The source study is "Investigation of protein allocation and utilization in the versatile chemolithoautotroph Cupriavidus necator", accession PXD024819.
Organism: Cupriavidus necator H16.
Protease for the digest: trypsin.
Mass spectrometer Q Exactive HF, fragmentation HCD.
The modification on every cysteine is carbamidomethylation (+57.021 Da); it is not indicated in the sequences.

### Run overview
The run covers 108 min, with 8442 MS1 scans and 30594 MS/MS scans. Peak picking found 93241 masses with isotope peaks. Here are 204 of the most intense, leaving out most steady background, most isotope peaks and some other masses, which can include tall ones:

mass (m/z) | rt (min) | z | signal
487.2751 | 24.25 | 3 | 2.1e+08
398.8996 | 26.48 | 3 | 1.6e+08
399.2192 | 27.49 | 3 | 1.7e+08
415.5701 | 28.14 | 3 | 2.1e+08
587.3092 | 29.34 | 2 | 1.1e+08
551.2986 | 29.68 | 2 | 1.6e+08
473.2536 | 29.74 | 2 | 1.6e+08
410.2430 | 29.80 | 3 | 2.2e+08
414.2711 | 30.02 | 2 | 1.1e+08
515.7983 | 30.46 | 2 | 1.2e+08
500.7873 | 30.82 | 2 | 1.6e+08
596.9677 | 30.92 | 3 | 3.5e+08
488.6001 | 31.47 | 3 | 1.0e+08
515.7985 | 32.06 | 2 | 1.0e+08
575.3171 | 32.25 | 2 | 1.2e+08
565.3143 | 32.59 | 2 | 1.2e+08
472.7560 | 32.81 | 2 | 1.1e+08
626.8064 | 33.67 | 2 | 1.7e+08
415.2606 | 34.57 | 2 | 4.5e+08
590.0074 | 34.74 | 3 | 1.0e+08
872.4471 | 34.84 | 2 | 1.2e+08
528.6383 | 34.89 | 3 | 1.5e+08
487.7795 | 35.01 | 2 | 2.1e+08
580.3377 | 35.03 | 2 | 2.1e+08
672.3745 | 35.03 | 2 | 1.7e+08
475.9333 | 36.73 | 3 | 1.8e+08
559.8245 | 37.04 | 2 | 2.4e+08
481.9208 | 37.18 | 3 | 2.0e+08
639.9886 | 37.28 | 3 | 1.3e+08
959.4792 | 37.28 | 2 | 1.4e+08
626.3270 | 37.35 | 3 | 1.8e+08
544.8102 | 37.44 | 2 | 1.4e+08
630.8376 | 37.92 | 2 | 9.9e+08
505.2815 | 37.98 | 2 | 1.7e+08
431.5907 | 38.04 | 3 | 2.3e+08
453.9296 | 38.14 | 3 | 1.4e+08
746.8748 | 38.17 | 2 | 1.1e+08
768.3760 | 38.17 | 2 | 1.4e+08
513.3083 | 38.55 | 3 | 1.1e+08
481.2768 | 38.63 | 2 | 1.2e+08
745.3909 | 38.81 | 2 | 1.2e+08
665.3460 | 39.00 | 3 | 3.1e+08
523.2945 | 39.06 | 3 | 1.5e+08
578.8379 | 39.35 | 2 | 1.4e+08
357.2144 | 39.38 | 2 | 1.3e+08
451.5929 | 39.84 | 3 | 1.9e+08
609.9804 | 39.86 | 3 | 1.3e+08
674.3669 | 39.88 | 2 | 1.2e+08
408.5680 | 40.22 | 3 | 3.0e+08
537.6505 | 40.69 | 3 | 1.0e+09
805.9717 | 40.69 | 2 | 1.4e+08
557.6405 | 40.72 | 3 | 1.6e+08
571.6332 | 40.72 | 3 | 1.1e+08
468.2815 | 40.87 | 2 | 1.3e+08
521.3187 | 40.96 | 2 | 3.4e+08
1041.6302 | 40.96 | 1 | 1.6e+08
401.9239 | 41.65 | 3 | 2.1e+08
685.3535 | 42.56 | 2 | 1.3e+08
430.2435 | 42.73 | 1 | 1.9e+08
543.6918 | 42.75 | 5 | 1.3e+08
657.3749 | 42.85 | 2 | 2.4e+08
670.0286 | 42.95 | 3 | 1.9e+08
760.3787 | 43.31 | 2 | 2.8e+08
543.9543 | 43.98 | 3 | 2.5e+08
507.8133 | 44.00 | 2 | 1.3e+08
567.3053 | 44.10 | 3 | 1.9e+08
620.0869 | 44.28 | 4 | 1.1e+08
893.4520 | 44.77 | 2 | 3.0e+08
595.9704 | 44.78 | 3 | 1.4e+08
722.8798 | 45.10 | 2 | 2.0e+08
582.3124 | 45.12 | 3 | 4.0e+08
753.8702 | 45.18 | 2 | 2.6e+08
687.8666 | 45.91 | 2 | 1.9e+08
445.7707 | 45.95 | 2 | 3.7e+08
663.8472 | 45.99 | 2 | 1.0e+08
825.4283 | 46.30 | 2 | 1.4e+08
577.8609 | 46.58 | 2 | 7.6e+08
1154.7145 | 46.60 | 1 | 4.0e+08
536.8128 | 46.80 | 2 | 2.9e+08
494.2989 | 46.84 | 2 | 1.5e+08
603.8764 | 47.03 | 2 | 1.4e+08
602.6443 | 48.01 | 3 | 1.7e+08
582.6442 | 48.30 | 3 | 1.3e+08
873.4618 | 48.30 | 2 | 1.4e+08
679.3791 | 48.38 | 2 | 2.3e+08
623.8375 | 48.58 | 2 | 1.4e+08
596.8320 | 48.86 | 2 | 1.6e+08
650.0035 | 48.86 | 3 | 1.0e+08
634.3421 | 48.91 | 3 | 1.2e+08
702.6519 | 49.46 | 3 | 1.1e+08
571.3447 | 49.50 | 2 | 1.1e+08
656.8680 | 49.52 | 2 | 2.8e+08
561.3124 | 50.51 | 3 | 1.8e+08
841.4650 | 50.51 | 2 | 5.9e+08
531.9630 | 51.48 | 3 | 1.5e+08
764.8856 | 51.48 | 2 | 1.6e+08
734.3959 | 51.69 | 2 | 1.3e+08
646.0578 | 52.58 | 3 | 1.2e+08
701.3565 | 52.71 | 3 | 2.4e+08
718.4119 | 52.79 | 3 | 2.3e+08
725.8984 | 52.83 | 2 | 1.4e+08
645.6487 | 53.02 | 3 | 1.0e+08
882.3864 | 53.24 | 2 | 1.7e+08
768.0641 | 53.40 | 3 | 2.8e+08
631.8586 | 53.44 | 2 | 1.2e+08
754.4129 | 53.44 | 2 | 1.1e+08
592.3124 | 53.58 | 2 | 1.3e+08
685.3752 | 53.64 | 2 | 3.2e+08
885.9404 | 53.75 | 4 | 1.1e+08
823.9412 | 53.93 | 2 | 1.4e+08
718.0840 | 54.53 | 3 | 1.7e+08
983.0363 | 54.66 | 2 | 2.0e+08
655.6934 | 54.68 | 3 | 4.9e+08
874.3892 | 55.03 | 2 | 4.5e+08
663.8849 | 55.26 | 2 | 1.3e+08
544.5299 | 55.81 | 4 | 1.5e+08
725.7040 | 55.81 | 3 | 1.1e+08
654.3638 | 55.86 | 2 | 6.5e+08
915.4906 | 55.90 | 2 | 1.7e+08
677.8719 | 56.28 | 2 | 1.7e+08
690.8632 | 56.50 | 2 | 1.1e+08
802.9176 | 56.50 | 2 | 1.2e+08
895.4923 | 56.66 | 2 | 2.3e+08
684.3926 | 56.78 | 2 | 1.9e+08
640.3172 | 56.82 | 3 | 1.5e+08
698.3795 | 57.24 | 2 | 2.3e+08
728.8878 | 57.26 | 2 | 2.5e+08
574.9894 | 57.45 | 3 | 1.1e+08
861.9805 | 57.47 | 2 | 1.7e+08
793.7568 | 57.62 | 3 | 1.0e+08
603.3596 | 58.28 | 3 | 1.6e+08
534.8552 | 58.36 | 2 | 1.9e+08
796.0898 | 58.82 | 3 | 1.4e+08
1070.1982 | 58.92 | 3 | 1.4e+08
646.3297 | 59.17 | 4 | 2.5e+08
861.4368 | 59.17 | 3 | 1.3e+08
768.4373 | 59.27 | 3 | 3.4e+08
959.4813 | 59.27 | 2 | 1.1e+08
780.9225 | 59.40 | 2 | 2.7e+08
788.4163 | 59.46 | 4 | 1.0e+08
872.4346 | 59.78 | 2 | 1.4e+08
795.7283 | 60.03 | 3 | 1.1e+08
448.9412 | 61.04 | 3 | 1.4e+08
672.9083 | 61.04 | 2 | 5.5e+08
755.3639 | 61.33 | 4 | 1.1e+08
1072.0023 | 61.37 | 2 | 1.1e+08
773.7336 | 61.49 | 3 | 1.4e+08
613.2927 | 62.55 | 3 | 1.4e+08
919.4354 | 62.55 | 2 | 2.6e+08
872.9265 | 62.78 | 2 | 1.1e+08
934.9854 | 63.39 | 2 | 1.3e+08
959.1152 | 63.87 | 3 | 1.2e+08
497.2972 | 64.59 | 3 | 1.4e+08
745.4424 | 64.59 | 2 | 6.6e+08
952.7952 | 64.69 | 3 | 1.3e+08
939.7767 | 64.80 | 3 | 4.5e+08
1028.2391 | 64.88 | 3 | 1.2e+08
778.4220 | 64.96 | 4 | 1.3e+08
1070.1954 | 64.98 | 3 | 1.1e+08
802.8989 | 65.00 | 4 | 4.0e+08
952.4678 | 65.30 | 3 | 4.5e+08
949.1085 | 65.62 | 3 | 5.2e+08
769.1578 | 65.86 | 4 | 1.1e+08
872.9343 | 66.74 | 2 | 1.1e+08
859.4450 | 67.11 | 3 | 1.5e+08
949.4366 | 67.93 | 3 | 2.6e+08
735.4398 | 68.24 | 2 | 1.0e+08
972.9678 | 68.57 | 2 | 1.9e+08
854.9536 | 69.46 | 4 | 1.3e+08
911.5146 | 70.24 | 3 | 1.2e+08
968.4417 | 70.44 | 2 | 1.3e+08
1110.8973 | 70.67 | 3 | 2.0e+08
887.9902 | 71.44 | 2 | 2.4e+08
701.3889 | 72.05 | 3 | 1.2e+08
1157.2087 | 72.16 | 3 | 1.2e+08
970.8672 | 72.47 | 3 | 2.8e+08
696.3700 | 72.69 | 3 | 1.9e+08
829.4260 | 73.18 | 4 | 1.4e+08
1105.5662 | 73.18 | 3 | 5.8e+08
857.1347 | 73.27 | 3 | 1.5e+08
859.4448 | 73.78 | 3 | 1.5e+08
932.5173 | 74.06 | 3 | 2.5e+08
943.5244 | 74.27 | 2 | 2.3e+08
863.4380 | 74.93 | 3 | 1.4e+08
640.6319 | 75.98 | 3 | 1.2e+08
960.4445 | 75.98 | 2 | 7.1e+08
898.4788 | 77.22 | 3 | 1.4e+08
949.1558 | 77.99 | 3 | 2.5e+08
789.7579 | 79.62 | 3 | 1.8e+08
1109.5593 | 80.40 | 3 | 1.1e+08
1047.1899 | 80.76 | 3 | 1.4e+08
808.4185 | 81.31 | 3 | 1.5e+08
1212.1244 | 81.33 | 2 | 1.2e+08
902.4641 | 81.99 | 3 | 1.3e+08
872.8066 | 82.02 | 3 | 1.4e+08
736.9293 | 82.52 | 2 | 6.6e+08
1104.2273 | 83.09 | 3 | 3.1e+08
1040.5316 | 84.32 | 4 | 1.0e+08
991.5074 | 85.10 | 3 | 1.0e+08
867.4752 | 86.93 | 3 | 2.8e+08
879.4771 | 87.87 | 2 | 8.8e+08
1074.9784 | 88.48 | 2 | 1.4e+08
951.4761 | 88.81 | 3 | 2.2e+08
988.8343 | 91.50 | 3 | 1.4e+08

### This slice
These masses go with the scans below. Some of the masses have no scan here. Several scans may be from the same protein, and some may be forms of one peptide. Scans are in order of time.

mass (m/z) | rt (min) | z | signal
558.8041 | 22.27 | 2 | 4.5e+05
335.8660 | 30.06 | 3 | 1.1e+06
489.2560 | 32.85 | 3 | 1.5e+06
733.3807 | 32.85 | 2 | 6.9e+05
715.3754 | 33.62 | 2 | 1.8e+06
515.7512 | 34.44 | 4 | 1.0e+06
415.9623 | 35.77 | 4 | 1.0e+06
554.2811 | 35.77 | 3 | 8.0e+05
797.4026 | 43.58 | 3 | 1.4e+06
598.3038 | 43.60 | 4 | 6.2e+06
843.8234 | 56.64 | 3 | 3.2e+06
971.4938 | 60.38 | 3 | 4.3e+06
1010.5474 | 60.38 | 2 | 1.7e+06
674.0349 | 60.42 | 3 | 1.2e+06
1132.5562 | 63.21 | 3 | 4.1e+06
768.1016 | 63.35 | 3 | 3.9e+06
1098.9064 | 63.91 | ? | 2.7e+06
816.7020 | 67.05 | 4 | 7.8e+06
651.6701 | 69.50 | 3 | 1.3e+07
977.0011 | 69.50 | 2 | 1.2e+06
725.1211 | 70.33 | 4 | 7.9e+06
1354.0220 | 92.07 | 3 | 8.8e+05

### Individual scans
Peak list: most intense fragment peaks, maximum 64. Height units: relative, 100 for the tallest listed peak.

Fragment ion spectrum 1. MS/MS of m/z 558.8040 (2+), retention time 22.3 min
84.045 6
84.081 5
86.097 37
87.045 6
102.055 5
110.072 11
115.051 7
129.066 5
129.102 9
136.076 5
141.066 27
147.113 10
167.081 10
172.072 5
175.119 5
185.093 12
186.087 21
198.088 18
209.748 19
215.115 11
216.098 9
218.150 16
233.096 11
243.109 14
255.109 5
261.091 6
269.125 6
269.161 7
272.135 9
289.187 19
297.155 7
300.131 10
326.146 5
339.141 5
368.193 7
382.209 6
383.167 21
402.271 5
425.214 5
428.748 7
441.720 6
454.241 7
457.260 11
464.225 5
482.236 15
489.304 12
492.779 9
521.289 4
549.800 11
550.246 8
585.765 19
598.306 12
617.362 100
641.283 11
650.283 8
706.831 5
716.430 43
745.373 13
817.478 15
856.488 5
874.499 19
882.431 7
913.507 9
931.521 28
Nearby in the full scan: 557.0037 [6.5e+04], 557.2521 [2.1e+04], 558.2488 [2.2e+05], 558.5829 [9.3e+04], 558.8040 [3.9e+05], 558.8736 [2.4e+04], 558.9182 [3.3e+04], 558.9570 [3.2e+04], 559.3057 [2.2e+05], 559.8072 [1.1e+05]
Matches:
1. GGAGGTVGASIAAK, confident
Peak identities: immonium K-NH3 at 84.081, immonium L/I at 86.097, b2 at 115.051, int(GA) at 129.066, y1-H2O at 129.102, y1 at 147.113, b3 at 186.087, int(GGT-H2O) at 198.088, a4 at 215.115, int(GGT) at 216.098, y2 at 218.150, b4 at 243.109, a5 at 272.135, y3 at 289.187, b5 at 300.131, b6-H2O at 383.167, y4 at 402.271, y10-H2O^2+ at 428.748, y11-H2O^2+ at 457.260, b7-H2O at 482.236, y5 at 489.304, y12-H2O^2+ at 492.779, y13-H2O^2+ at 521.289, precursor-H2O^2+ at 549.800, y7 at 617.362, y8 at 716.430, y9 at 817.478, y10-H2O at 856.488, y10 at 874.499, y11-H2O at 913.507, y11 at 931.521

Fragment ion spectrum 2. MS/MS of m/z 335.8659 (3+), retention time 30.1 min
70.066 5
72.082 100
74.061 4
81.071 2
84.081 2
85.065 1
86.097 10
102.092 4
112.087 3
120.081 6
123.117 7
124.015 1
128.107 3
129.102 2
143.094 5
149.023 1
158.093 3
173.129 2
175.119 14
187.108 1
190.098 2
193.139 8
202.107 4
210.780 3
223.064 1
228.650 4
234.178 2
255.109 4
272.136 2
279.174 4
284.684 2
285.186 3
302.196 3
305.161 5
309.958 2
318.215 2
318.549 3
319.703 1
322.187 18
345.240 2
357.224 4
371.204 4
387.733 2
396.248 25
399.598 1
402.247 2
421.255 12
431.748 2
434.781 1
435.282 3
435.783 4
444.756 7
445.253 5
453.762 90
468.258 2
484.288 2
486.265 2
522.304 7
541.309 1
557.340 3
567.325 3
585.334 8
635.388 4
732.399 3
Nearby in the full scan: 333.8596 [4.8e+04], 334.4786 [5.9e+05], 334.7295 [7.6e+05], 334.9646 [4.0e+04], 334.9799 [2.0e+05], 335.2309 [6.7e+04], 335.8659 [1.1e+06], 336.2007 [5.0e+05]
Matches:
1. DVIRTVFR, tentative
2. DVRITVFR, tentative
Two adjacent residues could be the other way round.
Peak identities under the best match: immonium V at 72.082, immonium T at 74.061, immonium L/I at 86.097, immonium R-NH3 at 112.087, immonium F at 120.081, y1-NH3 at 158.093, y1 at 175.119, a2 at 187.108, y2-NH3 at 305.161, y2 at 322.187, int(RTV) at 357.224, y6-NH3^2+ at 387.733, y6^2+ at 396.248, y3 at 421.255, b4 at 484.288, y4 at 522.304, a5 at 557.340, b5-H2O at 567.325, b5 at 585.334

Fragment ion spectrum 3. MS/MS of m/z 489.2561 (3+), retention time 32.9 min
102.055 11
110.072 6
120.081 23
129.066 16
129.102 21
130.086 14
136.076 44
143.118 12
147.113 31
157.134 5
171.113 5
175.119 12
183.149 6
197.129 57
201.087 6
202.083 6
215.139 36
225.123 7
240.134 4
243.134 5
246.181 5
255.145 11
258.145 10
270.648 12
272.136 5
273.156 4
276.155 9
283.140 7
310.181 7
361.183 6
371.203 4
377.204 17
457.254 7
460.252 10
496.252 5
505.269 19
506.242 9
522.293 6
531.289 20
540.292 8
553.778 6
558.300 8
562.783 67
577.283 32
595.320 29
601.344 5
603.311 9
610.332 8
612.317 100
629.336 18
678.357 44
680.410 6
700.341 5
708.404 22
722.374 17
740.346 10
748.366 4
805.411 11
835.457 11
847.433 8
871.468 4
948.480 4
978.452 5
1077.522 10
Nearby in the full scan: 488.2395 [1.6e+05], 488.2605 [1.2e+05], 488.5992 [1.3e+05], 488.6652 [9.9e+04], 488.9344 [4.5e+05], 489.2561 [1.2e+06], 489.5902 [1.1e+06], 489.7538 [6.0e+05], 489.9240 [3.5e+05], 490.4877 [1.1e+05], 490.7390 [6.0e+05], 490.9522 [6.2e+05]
Matches:
1. EIVDRLYAETEK, confident
Peak identities: a1 at 102.055, y1-H2O at 129.102, y1-NH3 at 130.086, immonium Y at 136.076, y1 at 147.113, int(AE) at 201.087, a2 at 215.139, b2-H2O at 225.123, b2 at 243.134, y2-H2O at 258.145, int(DR) at 272.136, y2 at 276.155, int(VDR) at 371.203, y3 at 377.204, y8^2+ at 505.269, y4 at 506.242, y9-H2O^2+ at 553.778, y9^2+ at 562.783, y5 at 577.283, b5-H2O at 595.320, y10-H2O^2+ at 603.311, y10^2+ at 612.317, b6-H2O at 708.404, y6 at 740.346, b7-H2O at 871.468

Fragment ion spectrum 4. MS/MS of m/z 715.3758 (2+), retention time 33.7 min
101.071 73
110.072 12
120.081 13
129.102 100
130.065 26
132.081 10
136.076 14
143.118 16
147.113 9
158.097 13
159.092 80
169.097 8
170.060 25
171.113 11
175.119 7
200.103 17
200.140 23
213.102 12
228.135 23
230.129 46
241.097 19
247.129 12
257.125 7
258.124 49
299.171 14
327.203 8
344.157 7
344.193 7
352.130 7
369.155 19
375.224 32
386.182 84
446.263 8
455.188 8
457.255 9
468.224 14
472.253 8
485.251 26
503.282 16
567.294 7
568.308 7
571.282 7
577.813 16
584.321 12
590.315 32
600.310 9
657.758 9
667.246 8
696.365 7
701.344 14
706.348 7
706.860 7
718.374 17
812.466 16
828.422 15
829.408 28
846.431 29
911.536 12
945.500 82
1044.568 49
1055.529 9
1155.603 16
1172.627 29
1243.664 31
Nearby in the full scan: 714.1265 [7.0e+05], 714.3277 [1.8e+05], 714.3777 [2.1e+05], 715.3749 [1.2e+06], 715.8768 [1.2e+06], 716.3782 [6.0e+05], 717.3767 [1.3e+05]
Matches:
1. WAQVVQQSGAKID, confident
Peak identities: immonium Q at 101.071, immonium W at 159.092, int(AQ) at 200.103, int(AK) at 200.140, int(QV) at 228.135, a2 at 230.129, y2 at 247.129, int(QQ) at 257.125, b2 at 258.124, int(AQV) at 299.171, int(QVV) at 327.203, int(QQS) at 344.157, int(SGAK) at 344.193, b3-NH3 at 369.155, y3 at 375.224, b3 at 386.182, y4 at 446.263, a4 at 457.255, b4-NH3 at 468.224, b4 at 485.251, y5 at 503.282, b5-NH3 at 567.294, y11-H2O^2+ at 577.813, b5 at 584.321, y6 at 590.315, y7-NH3 at 701.344, precursor-NH3^2+ at 706.860, y7 at 718.374, y8-H2O at 828.422, y8-NH3 at 829.408, y8 at 846.431, y9 at 945.500, y10 at 1044.568, b10 at 1055.529, y11-NH3 at 1155.603, y11 at 1172.627, y12 at 1243.664

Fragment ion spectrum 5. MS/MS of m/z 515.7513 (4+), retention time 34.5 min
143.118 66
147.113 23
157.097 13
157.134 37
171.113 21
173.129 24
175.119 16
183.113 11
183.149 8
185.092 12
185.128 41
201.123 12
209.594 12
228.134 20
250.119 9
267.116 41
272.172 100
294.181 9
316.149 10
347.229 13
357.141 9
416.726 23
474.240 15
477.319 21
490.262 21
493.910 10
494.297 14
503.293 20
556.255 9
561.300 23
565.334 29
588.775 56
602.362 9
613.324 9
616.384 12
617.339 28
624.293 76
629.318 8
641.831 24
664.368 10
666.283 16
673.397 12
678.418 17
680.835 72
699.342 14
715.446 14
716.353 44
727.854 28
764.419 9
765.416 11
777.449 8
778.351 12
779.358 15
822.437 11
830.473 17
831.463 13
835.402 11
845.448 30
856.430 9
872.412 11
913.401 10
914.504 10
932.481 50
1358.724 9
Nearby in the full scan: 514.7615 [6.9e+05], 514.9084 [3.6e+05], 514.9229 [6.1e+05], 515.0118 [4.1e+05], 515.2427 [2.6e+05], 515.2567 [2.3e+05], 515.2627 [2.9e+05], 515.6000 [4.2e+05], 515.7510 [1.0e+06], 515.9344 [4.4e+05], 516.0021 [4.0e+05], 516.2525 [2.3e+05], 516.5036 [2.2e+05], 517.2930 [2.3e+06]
Matches:
1. LNYGSAGN[Deamidated]GSSHHLAGELFK, fairly confident
Peak identities: y1 at 147.113, b2 at 228.134, y2 at 294.181, y11^2+ at 613.324, y12^2+ at 641.831, y6 at 664.368, y13^2+ at 699.342, y14^2+ at 727.854, y7 at 777.449, y17^2+ at 835.402, y8 at 914.504

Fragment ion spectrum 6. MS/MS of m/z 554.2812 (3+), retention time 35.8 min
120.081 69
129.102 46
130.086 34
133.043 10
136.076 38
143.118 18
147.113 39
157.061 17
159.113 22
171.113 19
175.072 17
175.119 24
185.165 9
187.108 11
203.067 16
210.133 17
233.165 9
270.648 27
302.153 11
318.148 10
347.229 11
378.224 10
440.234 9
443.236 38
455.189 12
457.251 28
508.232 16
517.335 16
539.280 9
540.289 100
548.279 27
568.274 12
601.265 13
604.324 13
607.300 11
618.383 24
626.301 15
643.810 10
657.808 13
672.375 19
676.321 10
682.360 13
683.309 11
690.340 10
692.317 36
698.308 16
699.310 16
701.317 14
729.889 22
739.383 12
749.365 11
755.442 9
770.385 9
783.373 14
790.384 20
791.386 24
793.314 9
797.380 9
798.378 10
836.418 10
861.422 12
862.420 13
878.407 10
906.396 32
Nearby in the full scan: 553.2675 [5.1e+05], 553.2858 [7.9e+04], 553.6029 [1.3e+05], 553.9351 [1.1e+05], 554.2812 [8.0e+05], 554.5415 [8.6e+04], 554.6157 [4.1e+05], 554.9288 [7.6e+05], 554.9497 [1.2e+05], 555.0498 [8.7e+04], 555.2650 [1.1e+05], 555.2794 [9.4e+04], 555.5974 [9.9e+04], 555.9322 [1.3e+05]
Matches:
1. SDDGDRFLHTGLSLK, confident
Peak identities: immonium F at 120.081, y1-H2O at 129.102, y1-NH3 at 130.086, y1 at 147.113, a2 at 175.072, b2 at 203.067, y3 at 347.229, y7^2+ at 378.224, y5 at 517.335, precursor-H2O^3+ at 548.279, b11^2+ at 601.265, y6 at 618.383, b12^2+ at 657.808, y12^2+ at 672.375, b13-H2O^2+ at 692.317, b13^2+ at 701.317, y13^2+ at 729.889, y7 at 755.442, b7 at 793.314, a8 at 878.407, b8 at 906.396
Looks chimeric with: VAM[Oxidation]VFGQMNEPPGNR (3+, m/z 554.93): b2 at 171.113, y1 at 175.119, b3 at 318.148, y4 at 443.236, y5 at 540.289, b7 at 749.365, y7 at 783.373

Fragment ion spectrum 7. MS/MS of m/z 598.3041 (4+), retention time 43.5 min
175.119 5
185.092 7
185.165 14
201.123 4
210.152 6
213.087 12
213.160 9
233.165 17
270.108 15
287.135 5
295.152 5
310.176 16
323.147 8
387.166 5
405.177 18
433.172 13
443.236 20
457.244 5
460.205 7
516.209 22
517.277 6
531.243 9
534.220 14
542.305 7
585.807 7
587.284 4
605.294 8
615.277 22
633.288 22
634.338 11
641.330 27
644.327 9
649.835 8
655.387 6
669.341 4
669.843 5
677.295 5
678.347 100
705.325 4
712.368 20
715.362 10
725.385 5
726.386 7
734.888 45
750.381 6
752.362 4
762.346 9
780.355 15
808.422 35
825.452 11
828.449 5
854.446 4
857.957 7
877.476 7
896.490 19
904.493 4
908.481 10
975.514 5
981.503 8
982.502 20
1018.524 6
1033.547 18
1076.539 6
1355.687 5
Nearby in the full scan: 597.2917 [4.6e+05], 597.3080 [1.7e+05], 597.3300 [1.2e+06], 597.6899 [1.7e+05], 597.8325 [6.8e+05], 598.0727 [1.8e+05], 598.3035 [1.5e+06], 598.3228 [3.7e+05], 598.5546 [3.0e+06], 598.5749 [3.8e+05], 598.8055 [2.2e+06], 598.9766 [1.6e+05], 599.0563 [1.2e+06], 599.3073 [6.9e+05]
Matches:
1. AAPDGYTVFIGGAHHAIAPSFYK, confident
Peak identities: int(PS) at 185.092, int(TV) at 201.123, int(PD) at 213.087, int(PDG) at 270.108, y2 at 310.176, int(GGAH) at 323.147, int(PDGY) at 433.172, y3 at 457.244, y9^2+ at 517.277, int(PDGYT) at 534.220, y10^2+ at 585.807, int(PDGYTV) at 633.288, y5 at 641.330, y12^2+ at 649.835, y13-H2O^2+ at 669.341, y13-H2O^2+ isotope at 669.843, y13^2+ at 678.347, y6 at 712.368, y14^2+ at 734.888, y15^2+ at 808.422, y7 at 825.452, y16^2+ at 857.957, y8 at 896.490, y17^2+ at 908.481, y18-NH3^2+ at 981.503, y19^2+ at 1018.524, y9 at 1033.547, y13 at 1355.687

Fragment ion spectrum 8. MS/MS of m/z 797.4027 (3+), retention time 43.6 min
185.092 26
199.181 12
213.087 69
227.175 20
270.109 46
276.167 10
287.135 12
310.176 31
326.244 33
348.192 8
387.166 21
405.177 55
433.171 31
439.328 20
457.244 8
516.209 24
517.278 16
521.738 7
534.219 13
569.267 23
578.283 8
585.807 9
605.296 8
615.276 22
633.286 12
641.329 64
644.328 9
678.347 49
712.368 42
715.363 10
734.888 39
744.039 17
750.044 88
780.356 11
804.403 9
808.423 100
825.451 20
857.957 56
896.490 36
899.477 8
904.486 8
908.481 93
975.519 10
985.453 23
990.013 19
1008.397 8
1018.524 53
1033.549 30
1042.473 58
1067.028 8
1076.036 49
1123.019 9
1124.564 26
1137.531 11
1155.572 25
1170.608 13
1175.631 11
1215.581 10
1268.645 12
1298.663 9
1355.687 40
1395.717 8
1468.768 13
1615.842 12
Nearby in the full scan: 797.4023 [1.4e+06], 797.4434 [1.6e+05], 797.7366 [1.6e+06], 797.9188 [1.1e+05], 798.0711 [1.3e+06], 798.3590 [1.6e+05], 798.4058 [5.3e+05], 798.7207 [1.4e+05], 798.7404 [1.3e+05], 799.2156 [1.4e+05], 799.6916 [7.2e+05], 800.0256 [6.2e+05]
Same neutral mass as scan 7, at another charge and at about the same time. Shared peaks include that scan's y10^2+, y13, y13^2+, y14^2+, y15^2+, y16^2+, y17^2+ and y19^2+.
Matches:
1. AAPDGYTVFIGGAHHAIAPSFYK, confident
Peak identities: int(PS) at 185.092, int(PD) at 213.087, int(PDG) at 270.109, y2 at 310.176, int(TVF) at 348.192, int(PDGY) at 433.171, y3 at 457.244, y9^2+ at 517.278, int(PDGYT) at 534.219, y10^2+ at 585.807, int(PDGYTV) at 633.286, y5 at 641.329, y13^2+ at 678.347, y6 at 712.368, y14^2+ at 734.888, y21^3+ at 750.044, y15^2+ at 808.423, y7 at 825.451, y16^2+ at 857.957, y8 at 896.490, y17-H2O^2+ at 899.477, y17^2+ at 908.481, y18^2+ at 990.013, y19^2+ at 1018.524, y9 at 1033.549, y20-H2O^2+ at 1067.028, y20^2+ at 1076.036, y21^2+ at 1124.564, y10 at 1170.608, y12 at 1298.663, y13 at 1355.687, y14 at 1468.768, y15 at 1615.842
Looks chimeric with: LIVIIGPCSIHDTR (2+, m/z 797.44): b2 at 227.175, y2 at 276.167, b3 at 326.244, b4 at 439.328, y8 at 985.453, y9 at 1042.473, y11 at 1268.645

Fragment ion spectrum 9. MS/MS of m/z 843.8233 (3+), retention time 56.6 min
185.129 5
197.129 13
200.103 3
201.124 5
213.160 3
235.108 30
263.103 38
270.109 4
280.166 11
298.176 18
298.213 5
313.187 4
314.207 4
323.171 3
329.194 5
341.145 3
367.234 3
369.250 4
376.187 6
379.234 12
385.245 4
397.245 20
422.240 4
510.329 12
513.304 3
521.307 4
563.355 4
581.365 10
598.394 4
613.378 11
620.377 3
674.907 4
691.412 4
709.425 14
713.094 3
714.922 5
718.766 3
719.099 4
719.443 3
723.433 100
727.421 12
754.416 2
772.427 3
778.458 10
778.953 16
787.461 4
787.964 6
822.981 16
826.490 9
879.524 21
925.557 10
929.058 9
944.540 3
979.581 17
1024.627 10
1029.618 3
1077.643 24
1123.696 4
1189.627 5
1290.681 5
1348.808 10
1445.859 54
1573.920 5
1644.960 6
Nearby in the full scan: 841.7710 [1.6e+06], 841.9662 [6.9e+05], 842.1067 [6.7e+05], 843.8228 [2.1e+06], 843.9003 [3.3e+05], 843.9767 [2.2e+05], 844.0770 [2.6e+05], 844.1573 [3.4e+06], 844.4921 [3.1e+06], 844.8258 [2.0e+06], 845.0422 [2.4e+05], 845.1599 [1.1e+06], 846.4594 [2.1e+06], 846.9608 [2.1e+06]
Matches:
1. DFIPVTVIAQPPQVVVVNPNRVK, confident
Peak identities: int(IA) at 185.129, int(PV) at 197.129, int(AQ) at 200.103, int(VT) at 201.124, int(VI) at 213.160, a2 at 235.108, b2 at 263.103, int(PVT-H2O) at 280.166, int(PVT) at 298.176, int(VVV) at 298.213, int(IAQ) at 313.187, int(TVI) at 314.207, int(QPP) at 323.171, b3 at 376.187, int(TVIA) at 385.245, int(PVTV) at 397.245, int(PPQV) at 422.240, int(PVTVI) at 510.329, int(PPQVV) at 521.307, int(PVTVIA) at 581.365, y5 at 613.378, int(PPQVVV) at 620.377, y12^2+ at 674.907, y13-NH3^2+ at 714.922, y20^3+ at 718.766, y20^3+ isotope at 719.099, y13^2+ at 723.433, y6 at 727.421, b7-H2O at 754.416, b7 at 772.427, y14-NH3^2+ at 778.953, y14^2+ at 787.461, y14^2+ isotope at 787.964, y15^2+ at 822.981, y7 at 826.490, y16^2+ at 879.524, y8 at 925.557, y17^2+ at 929.058, y18^2+ at 979.581, y9 at 1024.627, y20^2+ at 1077.643, y10 at 1123.696, y12 at 1348.808, y13 at 1445.859, y14 at 1573.920, y15 at 1644.960

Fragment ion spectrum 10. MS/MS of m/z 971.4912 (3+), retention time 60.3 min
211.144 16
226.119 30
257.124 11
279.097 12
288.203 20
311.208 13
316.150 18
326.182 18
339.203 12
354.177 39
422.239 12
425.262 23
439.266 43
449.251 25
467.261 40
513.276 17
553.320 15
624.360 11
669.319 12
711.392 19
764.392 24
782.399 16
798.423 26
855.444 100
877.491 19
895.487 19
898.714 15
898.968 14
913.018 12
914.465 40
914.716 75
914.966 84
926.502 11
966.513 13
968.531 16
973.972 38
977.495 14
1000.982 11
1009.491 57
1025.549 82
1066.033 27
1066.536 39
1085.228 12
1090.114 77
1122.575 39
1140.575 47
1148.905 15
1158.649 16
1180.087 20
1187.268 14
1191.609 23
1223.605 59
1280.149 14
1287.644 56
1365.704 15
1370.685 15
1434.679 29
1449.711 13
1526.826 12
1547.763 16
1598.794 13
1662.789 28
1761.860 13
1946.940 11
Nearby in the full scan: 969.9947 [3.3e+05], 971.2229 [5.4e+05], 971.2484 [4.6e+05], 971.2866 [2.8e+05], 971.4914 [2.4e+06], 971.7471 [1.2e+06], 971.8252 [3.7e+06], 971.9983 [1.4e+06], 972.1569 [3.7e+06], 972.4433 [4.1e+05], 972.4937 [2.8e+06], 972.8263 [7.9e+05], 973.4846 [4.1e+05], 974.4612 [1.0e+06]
Matches:
1. GAGPALSDLIAGQVDLM[Oxidation]FDGLGSSAQHIR, confident
Peak identities: int(AGP) at 226.119, int(AGQ) at 257.124, y2 at 288.203, int(LSD) at 316.150, a5 at 326.182, int(GPAL) at 339.203, b5 at 354.177, y3 at 425.262, a6 at 439.266, b6-H2O at 449.251, b6 at 467.261, y10^2+ at 513.276, y4 at 553.320, y5 at 624.360, b8 at 669.319, y6 at 711.392, b9-H2O at 764.392, b9 at 782.399, y7 at 798.423, y8 at 855.444, b10 at 895.487, y9 at 968.531, y18^2+ at 973.972, y19-CH4SO^2+ at 977.495, y19-NH3^2+ at 1000.982, y19^2+ at 1009.491, y10 at 1025.549, y20^2+ at 1066.033, y20^2+ isotope at 1066.536, y21^2+ at 1122.575, y11 at 1140.575, y22^2+ at 1180.087, y23-CH4SO^2+ at 1191.609, y23^2+ at 1223.605, y24^2+ at 1280.149, y12 at 1287.644, b15 at 1365.704, y13-CH4SO at 1370.685, y13 at 1434.679, y14 at 1547.763, y15-CH4SO at 1598.794, y15 at 1662.789, y16 at 1761.860, y18 at 1946.940

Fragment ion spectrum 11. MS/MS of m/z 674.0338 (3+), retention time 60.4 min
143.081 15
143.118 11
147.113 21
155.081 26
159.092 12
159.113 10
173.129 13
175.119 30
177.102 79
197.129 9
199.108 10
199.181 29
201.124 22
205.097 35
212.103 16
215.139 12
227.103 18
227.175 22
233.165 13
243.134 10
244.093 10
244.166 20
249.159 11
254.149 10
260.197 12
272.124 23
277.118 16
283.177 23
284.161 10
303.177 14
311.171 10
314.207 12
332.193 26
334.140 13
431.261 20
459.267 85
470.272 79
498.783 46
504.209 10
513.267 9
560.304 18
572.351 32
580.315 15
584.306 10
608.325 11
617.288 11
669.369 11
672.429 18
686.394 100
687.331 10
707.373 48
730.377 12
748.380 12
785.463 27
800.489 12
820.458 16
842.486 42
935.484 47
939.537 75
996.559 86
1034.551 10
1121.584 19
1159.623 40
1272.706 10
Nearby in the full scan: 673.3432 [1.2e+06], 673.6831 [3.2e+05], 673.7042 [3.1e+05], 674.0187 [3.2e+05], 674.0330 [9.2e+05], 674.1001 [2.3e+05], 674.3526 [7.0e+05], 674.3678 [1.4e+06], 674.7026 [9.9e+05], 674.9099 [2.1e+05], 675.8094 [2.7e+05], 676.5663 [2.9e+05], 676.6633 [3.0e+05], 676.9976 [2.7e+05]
Matches:
1. GFETSILLYGPGVNLGVQR, confident
Peak identities: int(GP) at 155.081, int(SI-CO) at 173.129, y1 at 175.119, a2 at 177.102, int(IL-CO) at 199.181, int(SI) at 201.124, b2 at 205.097, int(GPG) at 212.103, int(IL) at 227.175, int(PGV) at 254.149, int(FE) at 277.118, y2 at 303.177, int(GPGV) at 311.171, int(SIL) at 314.207, b3 at 334.140, y4 at 459.267, y9^2+ at 470.272, y10^2+ at 498.783, b5-H2O at 504.209, y5 at 572.351, y11^2+ at 580.315, b6-H2O at 617.288, y6-NH3 at 669.369, y6 at 686.394, b7-H2O at 730.377, y7 at 785.463, y8 at 842.486, y9 at 939.537, y10 at 996.559, y11 at 1159.623, y12 at 1272.706

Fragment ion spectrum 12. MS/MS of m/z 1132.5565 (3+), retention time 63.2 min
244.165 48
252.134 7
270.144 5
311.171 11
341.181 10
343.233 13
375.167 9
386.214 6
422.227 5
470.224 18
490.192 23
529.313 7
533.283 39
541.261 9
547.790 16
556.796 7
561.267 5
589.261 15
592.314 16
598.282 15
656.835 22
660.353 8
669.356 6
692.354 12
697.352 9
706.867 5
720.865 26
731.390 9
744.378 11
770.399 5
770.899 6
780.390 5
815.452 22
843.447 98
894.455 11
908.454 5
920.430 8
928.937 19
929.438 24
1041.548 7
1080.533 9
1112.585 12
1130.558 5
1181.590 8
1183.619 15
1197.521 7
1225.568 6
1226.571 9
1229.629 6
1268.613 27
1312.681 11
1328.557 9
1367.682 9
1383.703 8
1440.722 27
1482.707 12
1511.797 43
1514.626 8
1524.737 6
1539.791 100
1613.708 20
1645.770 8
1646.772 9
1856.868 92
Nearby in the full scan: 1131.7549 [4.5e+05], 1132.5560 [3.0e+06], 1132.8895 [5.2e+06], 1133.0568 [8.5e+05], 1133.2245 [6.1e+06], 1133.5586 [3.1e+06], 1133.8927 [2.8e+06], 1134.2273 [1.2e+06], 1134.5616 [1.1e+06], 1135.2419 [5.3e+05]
Matches:
1. RSAAFPNVPTAAEAGVPNYDVSTWYAMWVPK, confident
Peak identities: y2 at 244.165, int(PTA-H2O) at 252.134, int(PTA) at 270.144, int(PNV) at 311.171, int(PTAA) at 341.181, y3 at 343.233, int(PNY) at 375.167, b4 at 386.214, b8^2+ at 422.227, int(PTAAE) at 470.224, int(PNYD) at 490.192, y4 at 529.313, b5 at 533.283, int(PTAAEA) at 541.261, b11-H2O^2+ at 547.790, b11^2+ at 556.796, int(PNYDV) at 589.261, b12^2+ at 592.314, b13^2+ at 656.835, y5 at 660.353, b14^2+ at 692.354, b15^2+ at 720.865, y6 at 731.390, b7 at 744.378, b16^2+ at 770.399, b16^2+ isotope at 770.899, a8 at 815.452, b8 at 843.447, y7 at 894.455, y15-NH3^2+ at 920.430, y15^2+ at 928.937, y15^2+ isotope at 929.438, b10 at 1041.548, y8 at 1080.533, b11 at 1112.585, y9 at 1181.590, b12 at 1183.619, y10 at 1268.613, y11 at 1367.682, b14 at 1383.703, b15 at 1440.722, y12 at 1482.707, a16 at 1511.797, b16 at 1539.791, y13 at 1645.770, y13 isotope at 1646.772, y15 at 1856.868

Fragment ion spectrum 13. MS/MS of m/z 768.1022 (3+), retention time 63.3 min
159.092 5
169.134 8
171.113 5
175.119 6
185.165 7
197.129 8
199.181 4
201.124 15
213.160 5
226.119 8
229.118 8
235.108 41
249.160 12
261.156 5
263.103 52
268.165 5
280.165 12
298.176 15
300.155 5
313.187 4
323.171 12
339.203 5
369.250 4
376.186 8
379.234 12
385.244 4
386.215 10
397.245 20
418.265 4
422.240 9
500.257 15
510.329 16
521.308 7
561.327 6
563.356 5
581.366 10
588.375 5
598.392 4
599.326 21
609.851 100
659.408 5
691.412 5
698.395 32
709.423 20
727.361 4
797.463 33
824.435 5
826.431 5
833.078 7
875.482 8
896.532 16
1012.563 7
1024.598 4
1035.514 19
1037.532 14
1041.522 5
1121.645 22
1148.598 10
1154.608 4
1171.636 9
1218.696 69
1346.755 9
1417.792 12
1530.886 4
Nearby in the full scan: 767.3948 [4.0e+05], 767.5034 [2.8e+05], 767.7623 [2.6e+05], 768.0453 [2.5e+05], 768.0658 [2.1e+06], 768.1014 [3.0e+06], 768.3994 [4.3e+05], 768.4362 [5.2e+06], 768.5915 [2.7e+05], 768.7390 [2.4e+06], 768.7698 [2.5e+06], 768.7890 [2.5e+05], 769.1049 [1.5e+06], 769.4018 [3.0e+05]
Relative to scan 9, this peptide measures about 227.16 Da lighter. The peaks in common include that scan's b2 and b3. Moved by the same mass: scan 9's y5 to 386.215 (y3 here), y6 to 500.257 (y4 here), y7 to 599.326 (y5 here), y8 to 698.395 (y6 here), y9 to 797.463 (y7 here).
Matches:
1. DFIPVTVIAQPPQVVVVNPNR, confident
Peak identities: int(PV-CO) at 169.134, y1 at 175.119, int(VI-CO) at 185.165, int(PV) at 197.129, int(VT) at 201.124, int(VI) at 213.160, int(QP) at 226.119, a2 at 235.108, b2 at 263.103, int(PVT-H2O) at 280.165, int(PVT) at 298.176, int(IAQ) at 313.187, int(QPP) at 323.171, b3 at 376.186, int(TVIA) at 385.244, y3 at 386.215, int(PVTV) at 397.245, int(PPQV) at 422.240, y4 at 500.257, int(PVTVI) at 510.329, int(PPQVV) at 521.308, y10^2+ at 561.327, int(PVTVIA) at 581.366, y5 at 599.326, y11^2+ at 609.851, y6 at 698.395, y7 at 797.463, y8 at 896.532, y9 at 1024.598, y10 at 1121.645, y11 at 1218.696, y12 at 1346.755, y13 at 1417.792, y14 at 1530.886

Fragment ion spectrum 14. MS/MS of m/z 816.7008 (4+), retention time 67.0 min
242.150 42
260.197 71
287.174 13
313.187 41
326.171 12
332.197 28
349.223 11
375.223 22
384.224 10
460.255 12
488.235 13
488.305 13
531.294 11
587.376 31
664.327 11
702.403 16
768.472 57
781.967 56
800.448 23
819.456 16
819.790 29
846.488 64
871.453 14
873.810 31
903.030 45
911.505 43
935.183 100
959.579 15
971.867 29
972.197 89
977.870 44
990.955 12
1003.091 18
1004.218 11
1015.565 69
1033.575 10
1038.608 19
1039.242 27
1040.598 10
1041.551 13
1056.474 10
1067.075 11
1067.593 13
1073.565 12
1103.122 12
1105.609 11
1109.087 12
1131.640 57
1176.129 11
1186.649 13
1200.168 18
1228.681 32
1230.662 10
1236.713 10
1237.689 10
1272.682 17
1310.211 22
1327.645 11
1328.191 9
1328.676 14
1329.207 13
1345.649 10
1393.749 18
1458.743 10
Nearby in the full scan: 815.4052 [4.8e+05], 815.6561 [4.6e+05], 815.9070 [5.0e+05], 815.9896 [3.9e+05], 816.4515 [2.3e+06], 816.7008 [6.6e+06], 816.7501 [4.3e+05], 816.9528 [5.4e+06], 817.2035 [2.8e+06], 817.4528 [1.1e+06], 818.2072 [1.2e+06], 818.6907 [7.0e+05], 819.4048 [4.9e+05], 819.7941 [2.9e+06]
Matches:
1. FALQALYGHGEASLIEGIRPINPLDVLDLK at M+1, confident
Peak identities: int(LQ) at 242.150, y2 at 260.197, int(ALQ) at 313.187, int(PLD) at 326.171, b3 at 332.197, y3 at 375.223, int(ALQA) at 384.224, b4 at 460.255, y4 at 488.305, b5 at 531.294, y5 at 587.376, b13-H2O^2+ at 664.327, y6 at 702.403, y14^2+ at 781.967, y22^3+ at 800.448, y23^3+ at 819.456, y23^3+ isotope at 819.790, y15^2+ at 846.488, y24^3+ at 873.810, y16^2+ at 903.030, y25^3+ at 911.505, y26^3+ at 935.183, y17^2+ at 959.579, y27^3+ at 977.870, y18^2+ at 1003.091, y28^3+ at 1015.565, y19^2+ at 1038.608, y29^3+ at 1039.242, y20^2+ at 1103.122, y21^2+ at 1131.640, b22^2+ at 1176.129, y22^2+ at 1200.168, y23^2+ at 1228.681, y11 at 1236.713, b24-NH3^2+ at 1272.682, y24^2+ at 1310.211, b13-H2O at 1327.645, b13 at 1345.649, y26-NH3^2+ at 1393.749, b14 at 1458.743

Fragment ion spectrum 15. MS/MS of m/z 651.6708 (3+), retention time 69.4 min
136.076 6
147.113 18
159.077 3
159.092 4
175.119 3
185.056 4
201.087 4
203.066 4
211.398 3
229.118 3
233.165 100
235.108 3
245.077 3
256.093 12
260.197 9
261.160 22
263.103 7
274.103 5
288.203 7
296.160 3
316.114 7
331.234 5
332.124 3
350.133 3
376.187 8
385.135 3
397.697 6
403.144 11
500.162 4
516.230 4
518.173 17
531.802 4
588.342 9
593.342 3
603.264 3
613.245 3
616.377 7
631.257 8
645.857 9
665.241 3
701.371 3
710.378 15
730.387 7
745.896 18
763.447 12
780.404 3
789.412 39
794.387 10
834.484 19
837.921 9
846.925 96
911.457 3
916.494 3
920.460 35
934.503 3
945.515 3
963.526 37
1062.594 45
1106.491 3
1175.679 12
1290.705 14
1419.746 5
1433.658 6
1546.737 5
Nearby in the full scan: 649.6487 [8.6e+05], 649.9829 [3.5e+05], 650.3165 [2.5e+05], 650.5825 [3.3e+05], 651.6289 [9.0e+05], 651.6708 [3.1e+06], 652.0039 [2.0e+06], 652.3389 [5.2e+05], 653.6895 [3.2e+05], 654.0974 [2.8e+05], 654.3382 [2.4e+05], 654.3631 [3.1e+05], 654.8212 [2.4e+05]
Matches:
1. LFDSAEDIVEAFREALK, confident
Peak identities: y1 at 147.113, int(SA) at 159.077, int(DS-H2O) at 185.056, int(AE) at 201.087, int(DS) at 203.066, int(DI) at 229.118, a2 at 233.165, int(FD-CO) at 235.108, int(ED) at 245.077, int(DSA-H2O) at 256.093, y2 at 260.197, b2 at 261.160, int(FD) at 263.103, int(DSA) at 274.103, int(AED) at 316.114, y3 at 331.234, int(FDS-H2O) at 332.124, int(FDS) at 350.133, b3 at 376.187, int(DSAE) at 403.144, y9^2+ at 531.802, y10^2+ at 588.342, y5 at 616.377, y11^2+ at 645.857, y12-H2O^2+ at 701.371, y12^2+ at 710.378, y13^2+ at 745.896, y6 at 763.447, y14-H2O^2+ at 780.404, y14^2+ at 789.412, y7 at 834.484, y15-H2O^2+ at 837.921, y15^2+ at 846.925, y16-H2O^2+ at 911.457, y16^2+ at 920.460, y8-H2O at 945.515, y8 at 963.526, y9 at 1062.594, y10 at 1175.679, y11 at 1290.705, y12 at 1419.746

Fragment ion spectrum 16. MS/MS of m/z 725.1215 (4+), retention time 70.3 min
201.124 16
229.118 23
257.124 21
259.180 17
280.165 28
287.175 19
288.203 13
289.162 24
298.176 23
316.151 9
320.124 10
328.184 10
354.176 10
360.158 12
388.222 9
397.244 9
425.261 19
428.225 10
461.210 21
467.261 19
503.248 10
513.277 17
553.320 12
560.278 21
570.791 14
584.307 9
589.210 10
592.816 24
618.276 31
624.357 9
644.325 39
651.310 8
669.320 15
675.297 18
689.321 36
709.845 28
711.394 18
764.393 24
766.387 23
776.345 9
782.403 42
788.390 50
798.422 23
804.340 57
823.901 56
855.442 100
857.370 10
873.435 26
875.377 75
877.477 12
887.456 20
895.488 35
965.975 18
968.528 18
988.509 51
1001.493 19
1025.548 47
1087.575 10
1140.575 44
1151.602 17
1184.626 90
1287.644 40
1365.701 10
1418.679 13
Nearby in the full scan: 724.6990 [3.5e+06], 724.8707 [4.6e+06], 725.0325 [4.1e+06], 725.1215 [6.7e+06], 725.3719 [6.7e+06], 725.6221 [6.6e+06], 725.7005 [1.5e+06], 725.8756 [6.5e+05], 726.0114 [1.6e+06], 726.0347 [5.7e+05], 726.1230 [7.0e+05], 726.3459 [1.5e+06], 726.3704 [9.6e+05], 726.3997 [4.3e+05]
Matches:
1. GAGPALSDLIAGQVDLMFDGLGSSAQHIR at M+1, confident
Peak identities: int(LS) at 201.124, int(DL) at 229.118, int(AGQ) at 257.124, y2 at 288.203, int(LSD) at 316.151, int(FDG) at 320.124, int(VDL) at 328.184, b5 at 354.176, int(DLM) at 360.158, y3 at 425.261, y8^2+ at 428.225, b6 at 467.261, y10^2+ at 513.277, y4 at 553.320, y11^2+ at 570.791, y5 at 624.357, y12^2+ at 644.325, b8-H2O at 651.310, b8 at 669.320, y13^2+ at 709.845, y6 at 711.394, b9-H2O at 764.393, y14^2+ at 766.387, b9 at 782.403, y7 at 798.422, y15^2+ at 823.901, y8 at 855.442, y16^2+ at 873.435, b10-H2O at 877.477, b10 at 895.488, y18^2+ at 965.975, y9 at 968.528, y19^2+ at 1001.493, y10 at 1025.548, y11 at 1140.575, b13 at 1151.602, y12 at 1287.644, b15 at 1365.701, y13 at 1418.679

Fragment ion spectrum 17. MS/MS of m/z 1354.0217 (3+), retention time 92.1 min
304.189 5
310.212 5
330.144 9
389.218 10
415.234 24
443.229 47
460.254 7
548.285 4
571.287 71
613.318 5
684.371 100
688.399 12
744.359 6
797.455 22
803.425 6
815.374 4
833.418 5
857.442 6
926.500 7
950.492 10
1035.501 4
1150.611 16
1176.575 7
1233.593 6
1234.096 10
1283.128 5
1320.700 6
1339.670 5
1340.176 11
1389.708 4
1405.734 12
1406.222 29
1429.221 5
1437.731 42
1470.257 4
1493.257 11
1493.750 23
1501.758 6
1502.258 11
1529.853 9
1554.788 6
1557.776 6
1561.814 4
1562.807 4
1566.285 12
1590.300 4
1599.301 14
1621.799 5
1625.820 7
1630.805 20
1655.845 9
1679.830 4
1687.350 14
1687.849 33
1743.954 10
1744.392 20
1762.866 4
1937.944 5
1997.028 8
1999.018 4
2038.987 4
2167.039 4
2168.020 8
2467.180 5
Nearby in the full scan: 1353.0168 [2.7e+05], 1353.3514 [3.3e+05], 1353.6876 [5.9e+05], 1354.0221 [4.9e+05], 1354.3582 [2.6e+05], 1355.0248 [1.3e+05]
Matches:
1. Q[Deamidated]AFLQLLEEQ[Deamidated]PVLVDAIETSSHASMAVSIFDVTEALR, doubtful
2. QAFLQ[Deamidated]LLEEQ[Deamidated]PVLVDAIETSSHASMAVSIFDVTEALR, doubtful
3. Q[Deamidated]AFLQLLEEQPVLVDAIETSSHASMAVSIFDVTEALR at M+1, doubtful
4. QAFLQ[Deamidated]LLEEQPVLVDAIETSSHASMAVSIFDVTEALR at M+1, doubtful
Peak identities under the best match: int(PVL) at 310.212, b3-H2O at 330.144, int(FLQ) at 389.218, b4-H2O at 443.229, int(AFLQ) at 460.254, b5-H2O at 571.287, b6-H2O at 684.371, y6 at 688.399, b7-H2O at 797.455, y7 at 803.425, b8-H2O at 926.500, y8 at 950.492, y10 at 1150.611, y12 at 1320.700, y31^2+ at 1679.830

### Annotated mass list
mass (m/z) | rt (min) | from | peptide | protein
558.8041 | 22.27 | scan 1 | GGAGGTVGASIAAK | Probable extra-cytoplasmic solute receptor (Q0K7G5)
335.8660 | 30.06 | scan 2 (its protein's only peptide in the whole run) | DVIRTVFR (uncertain) | Cyclohexane-1-carbonyl-CoA dehydrogenase (A0A1U9V0V7), if the peptide is right (rests on one peptide)
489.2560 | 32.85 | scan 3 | EIVDRLYAETEK | Probable extra-cytoplasmic solute receptor (Q0K7G5)
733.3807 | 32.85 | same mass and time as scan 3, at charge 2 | EIVDRLYAETEK | Probable extra-cytoplasmic solute receptor (Q0K7G5)
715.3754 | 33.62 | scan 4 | WAQVVQQSGAKID | Probable extra-cytoplasmic solute receptor (Q0K7G5)
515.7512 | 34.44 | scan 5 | LNYGSAGN[Deamidated]GSSHHLAGELFK | Probable extra-cytoplasmic solute receptor (Q0K7G5)
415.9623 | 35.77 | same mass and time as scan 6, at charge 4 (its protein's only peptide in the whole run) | SDDGDRFLHTGLSLK | fliL (rests on one peptide)
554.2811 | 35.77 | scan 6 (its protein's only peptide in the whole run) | SDDGDRFLHTGLSLK | fliL (rests on one peptide)
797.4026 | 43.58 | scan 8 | AAPDGYTVFIGGAHHAIAPSFYK | Probable extra-cytoplasmic solute receptor (Q0K7G5)
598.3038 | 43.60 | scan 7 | AAPDGYTVFIGGAHHAIAPSFYK | Probable extra-cytoplasmic solute receptor (Q0K7G5)
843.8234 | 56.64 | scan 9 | DFIPVTVIAQPPQVVVVNPNRVK | Probable extra-cytoplasmic solute receptor (Q0K7G5)
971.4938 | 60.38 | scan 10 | GAGPALSDLIAGQVDLM[Oxidation]FDGLGSSAQHIR | Probable extra-cytoplasmic solute receptor (Q0K7G5)
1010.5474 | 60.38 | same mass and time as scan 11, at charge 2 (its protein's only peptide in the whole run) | GFETSILLYGPGVNLGVQR | MSMEG_0572 family nitrogen starvation response protein (Q0KAB3) (rests on one peptide)
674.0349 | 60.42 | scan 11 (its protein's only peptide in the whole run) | GFETSILLYGPGVNLGVQR | MSMEG_0572 family nitrogen starvation response protein (Q0KAB3) (rests on one peptide)
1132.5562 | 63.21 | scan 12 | RSAAFPNVPTAAEAGVPNYDVSTWYAMWVPK | Probable extra-cytoplasmic solute receptor (Q0K7G5)
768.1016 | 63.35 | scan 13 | DFIPVTVIAQPPQVVVVNPNR | Probable extra-cytoplasmic solute receptor (Q0K7G5)
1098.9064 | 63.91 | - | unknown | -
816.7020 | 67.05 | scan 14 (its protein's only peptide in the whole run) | FALQALYGHGEASLIEGIRPINPLDVLDLK at M+1 | MSMEG_0572 family nitrogen starvation response protein (Q0KAB3) (rests on one peptide)
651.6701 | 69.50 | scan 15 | LFDSAEDIVEAFREALK | SnoaL-like domain-containing protein (Q0KE64)
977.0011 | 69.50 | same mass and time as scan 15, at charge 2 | LFDSAEDIVEAFREALK | SnoaL-like domain-containing protein (Q0KE64)
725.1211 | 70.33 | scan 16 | GAGPALSDLIAGQVDLMFDGLGSSAQHIR at M+1 | Probable extra-cytoplasmic solute receptor (Q0K7G5)
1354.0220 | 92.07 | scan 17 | Q[Deamidated]AFLQLLEEQ[Deamidated]PVLVDAIETSSHASMAVSIFDVTEALR (only a guess) | SnoaL-like domain-containing protein (Q0KE64), if the peptide is right

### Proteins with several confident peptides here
- Scans 1, 3, 4, 5, 7, 8, 9, 10, 12, 13 and 16: 9 peptides of Probable extra-cytoplasmic solute receptor (H16_A2980, Q0K7G5). These scans cover residues 82-118, 127-149, 167-186, 200-228, 242-272, 277-288 and 325-337 of its 337 residues.
- Scans 11 and 14: 2 peptides of MSMEG_0572 family nitrogen starvation response protein (H16_A1957, Q0KAB3). These scans cover residues 62-80 and 115-144 of its 160 residues.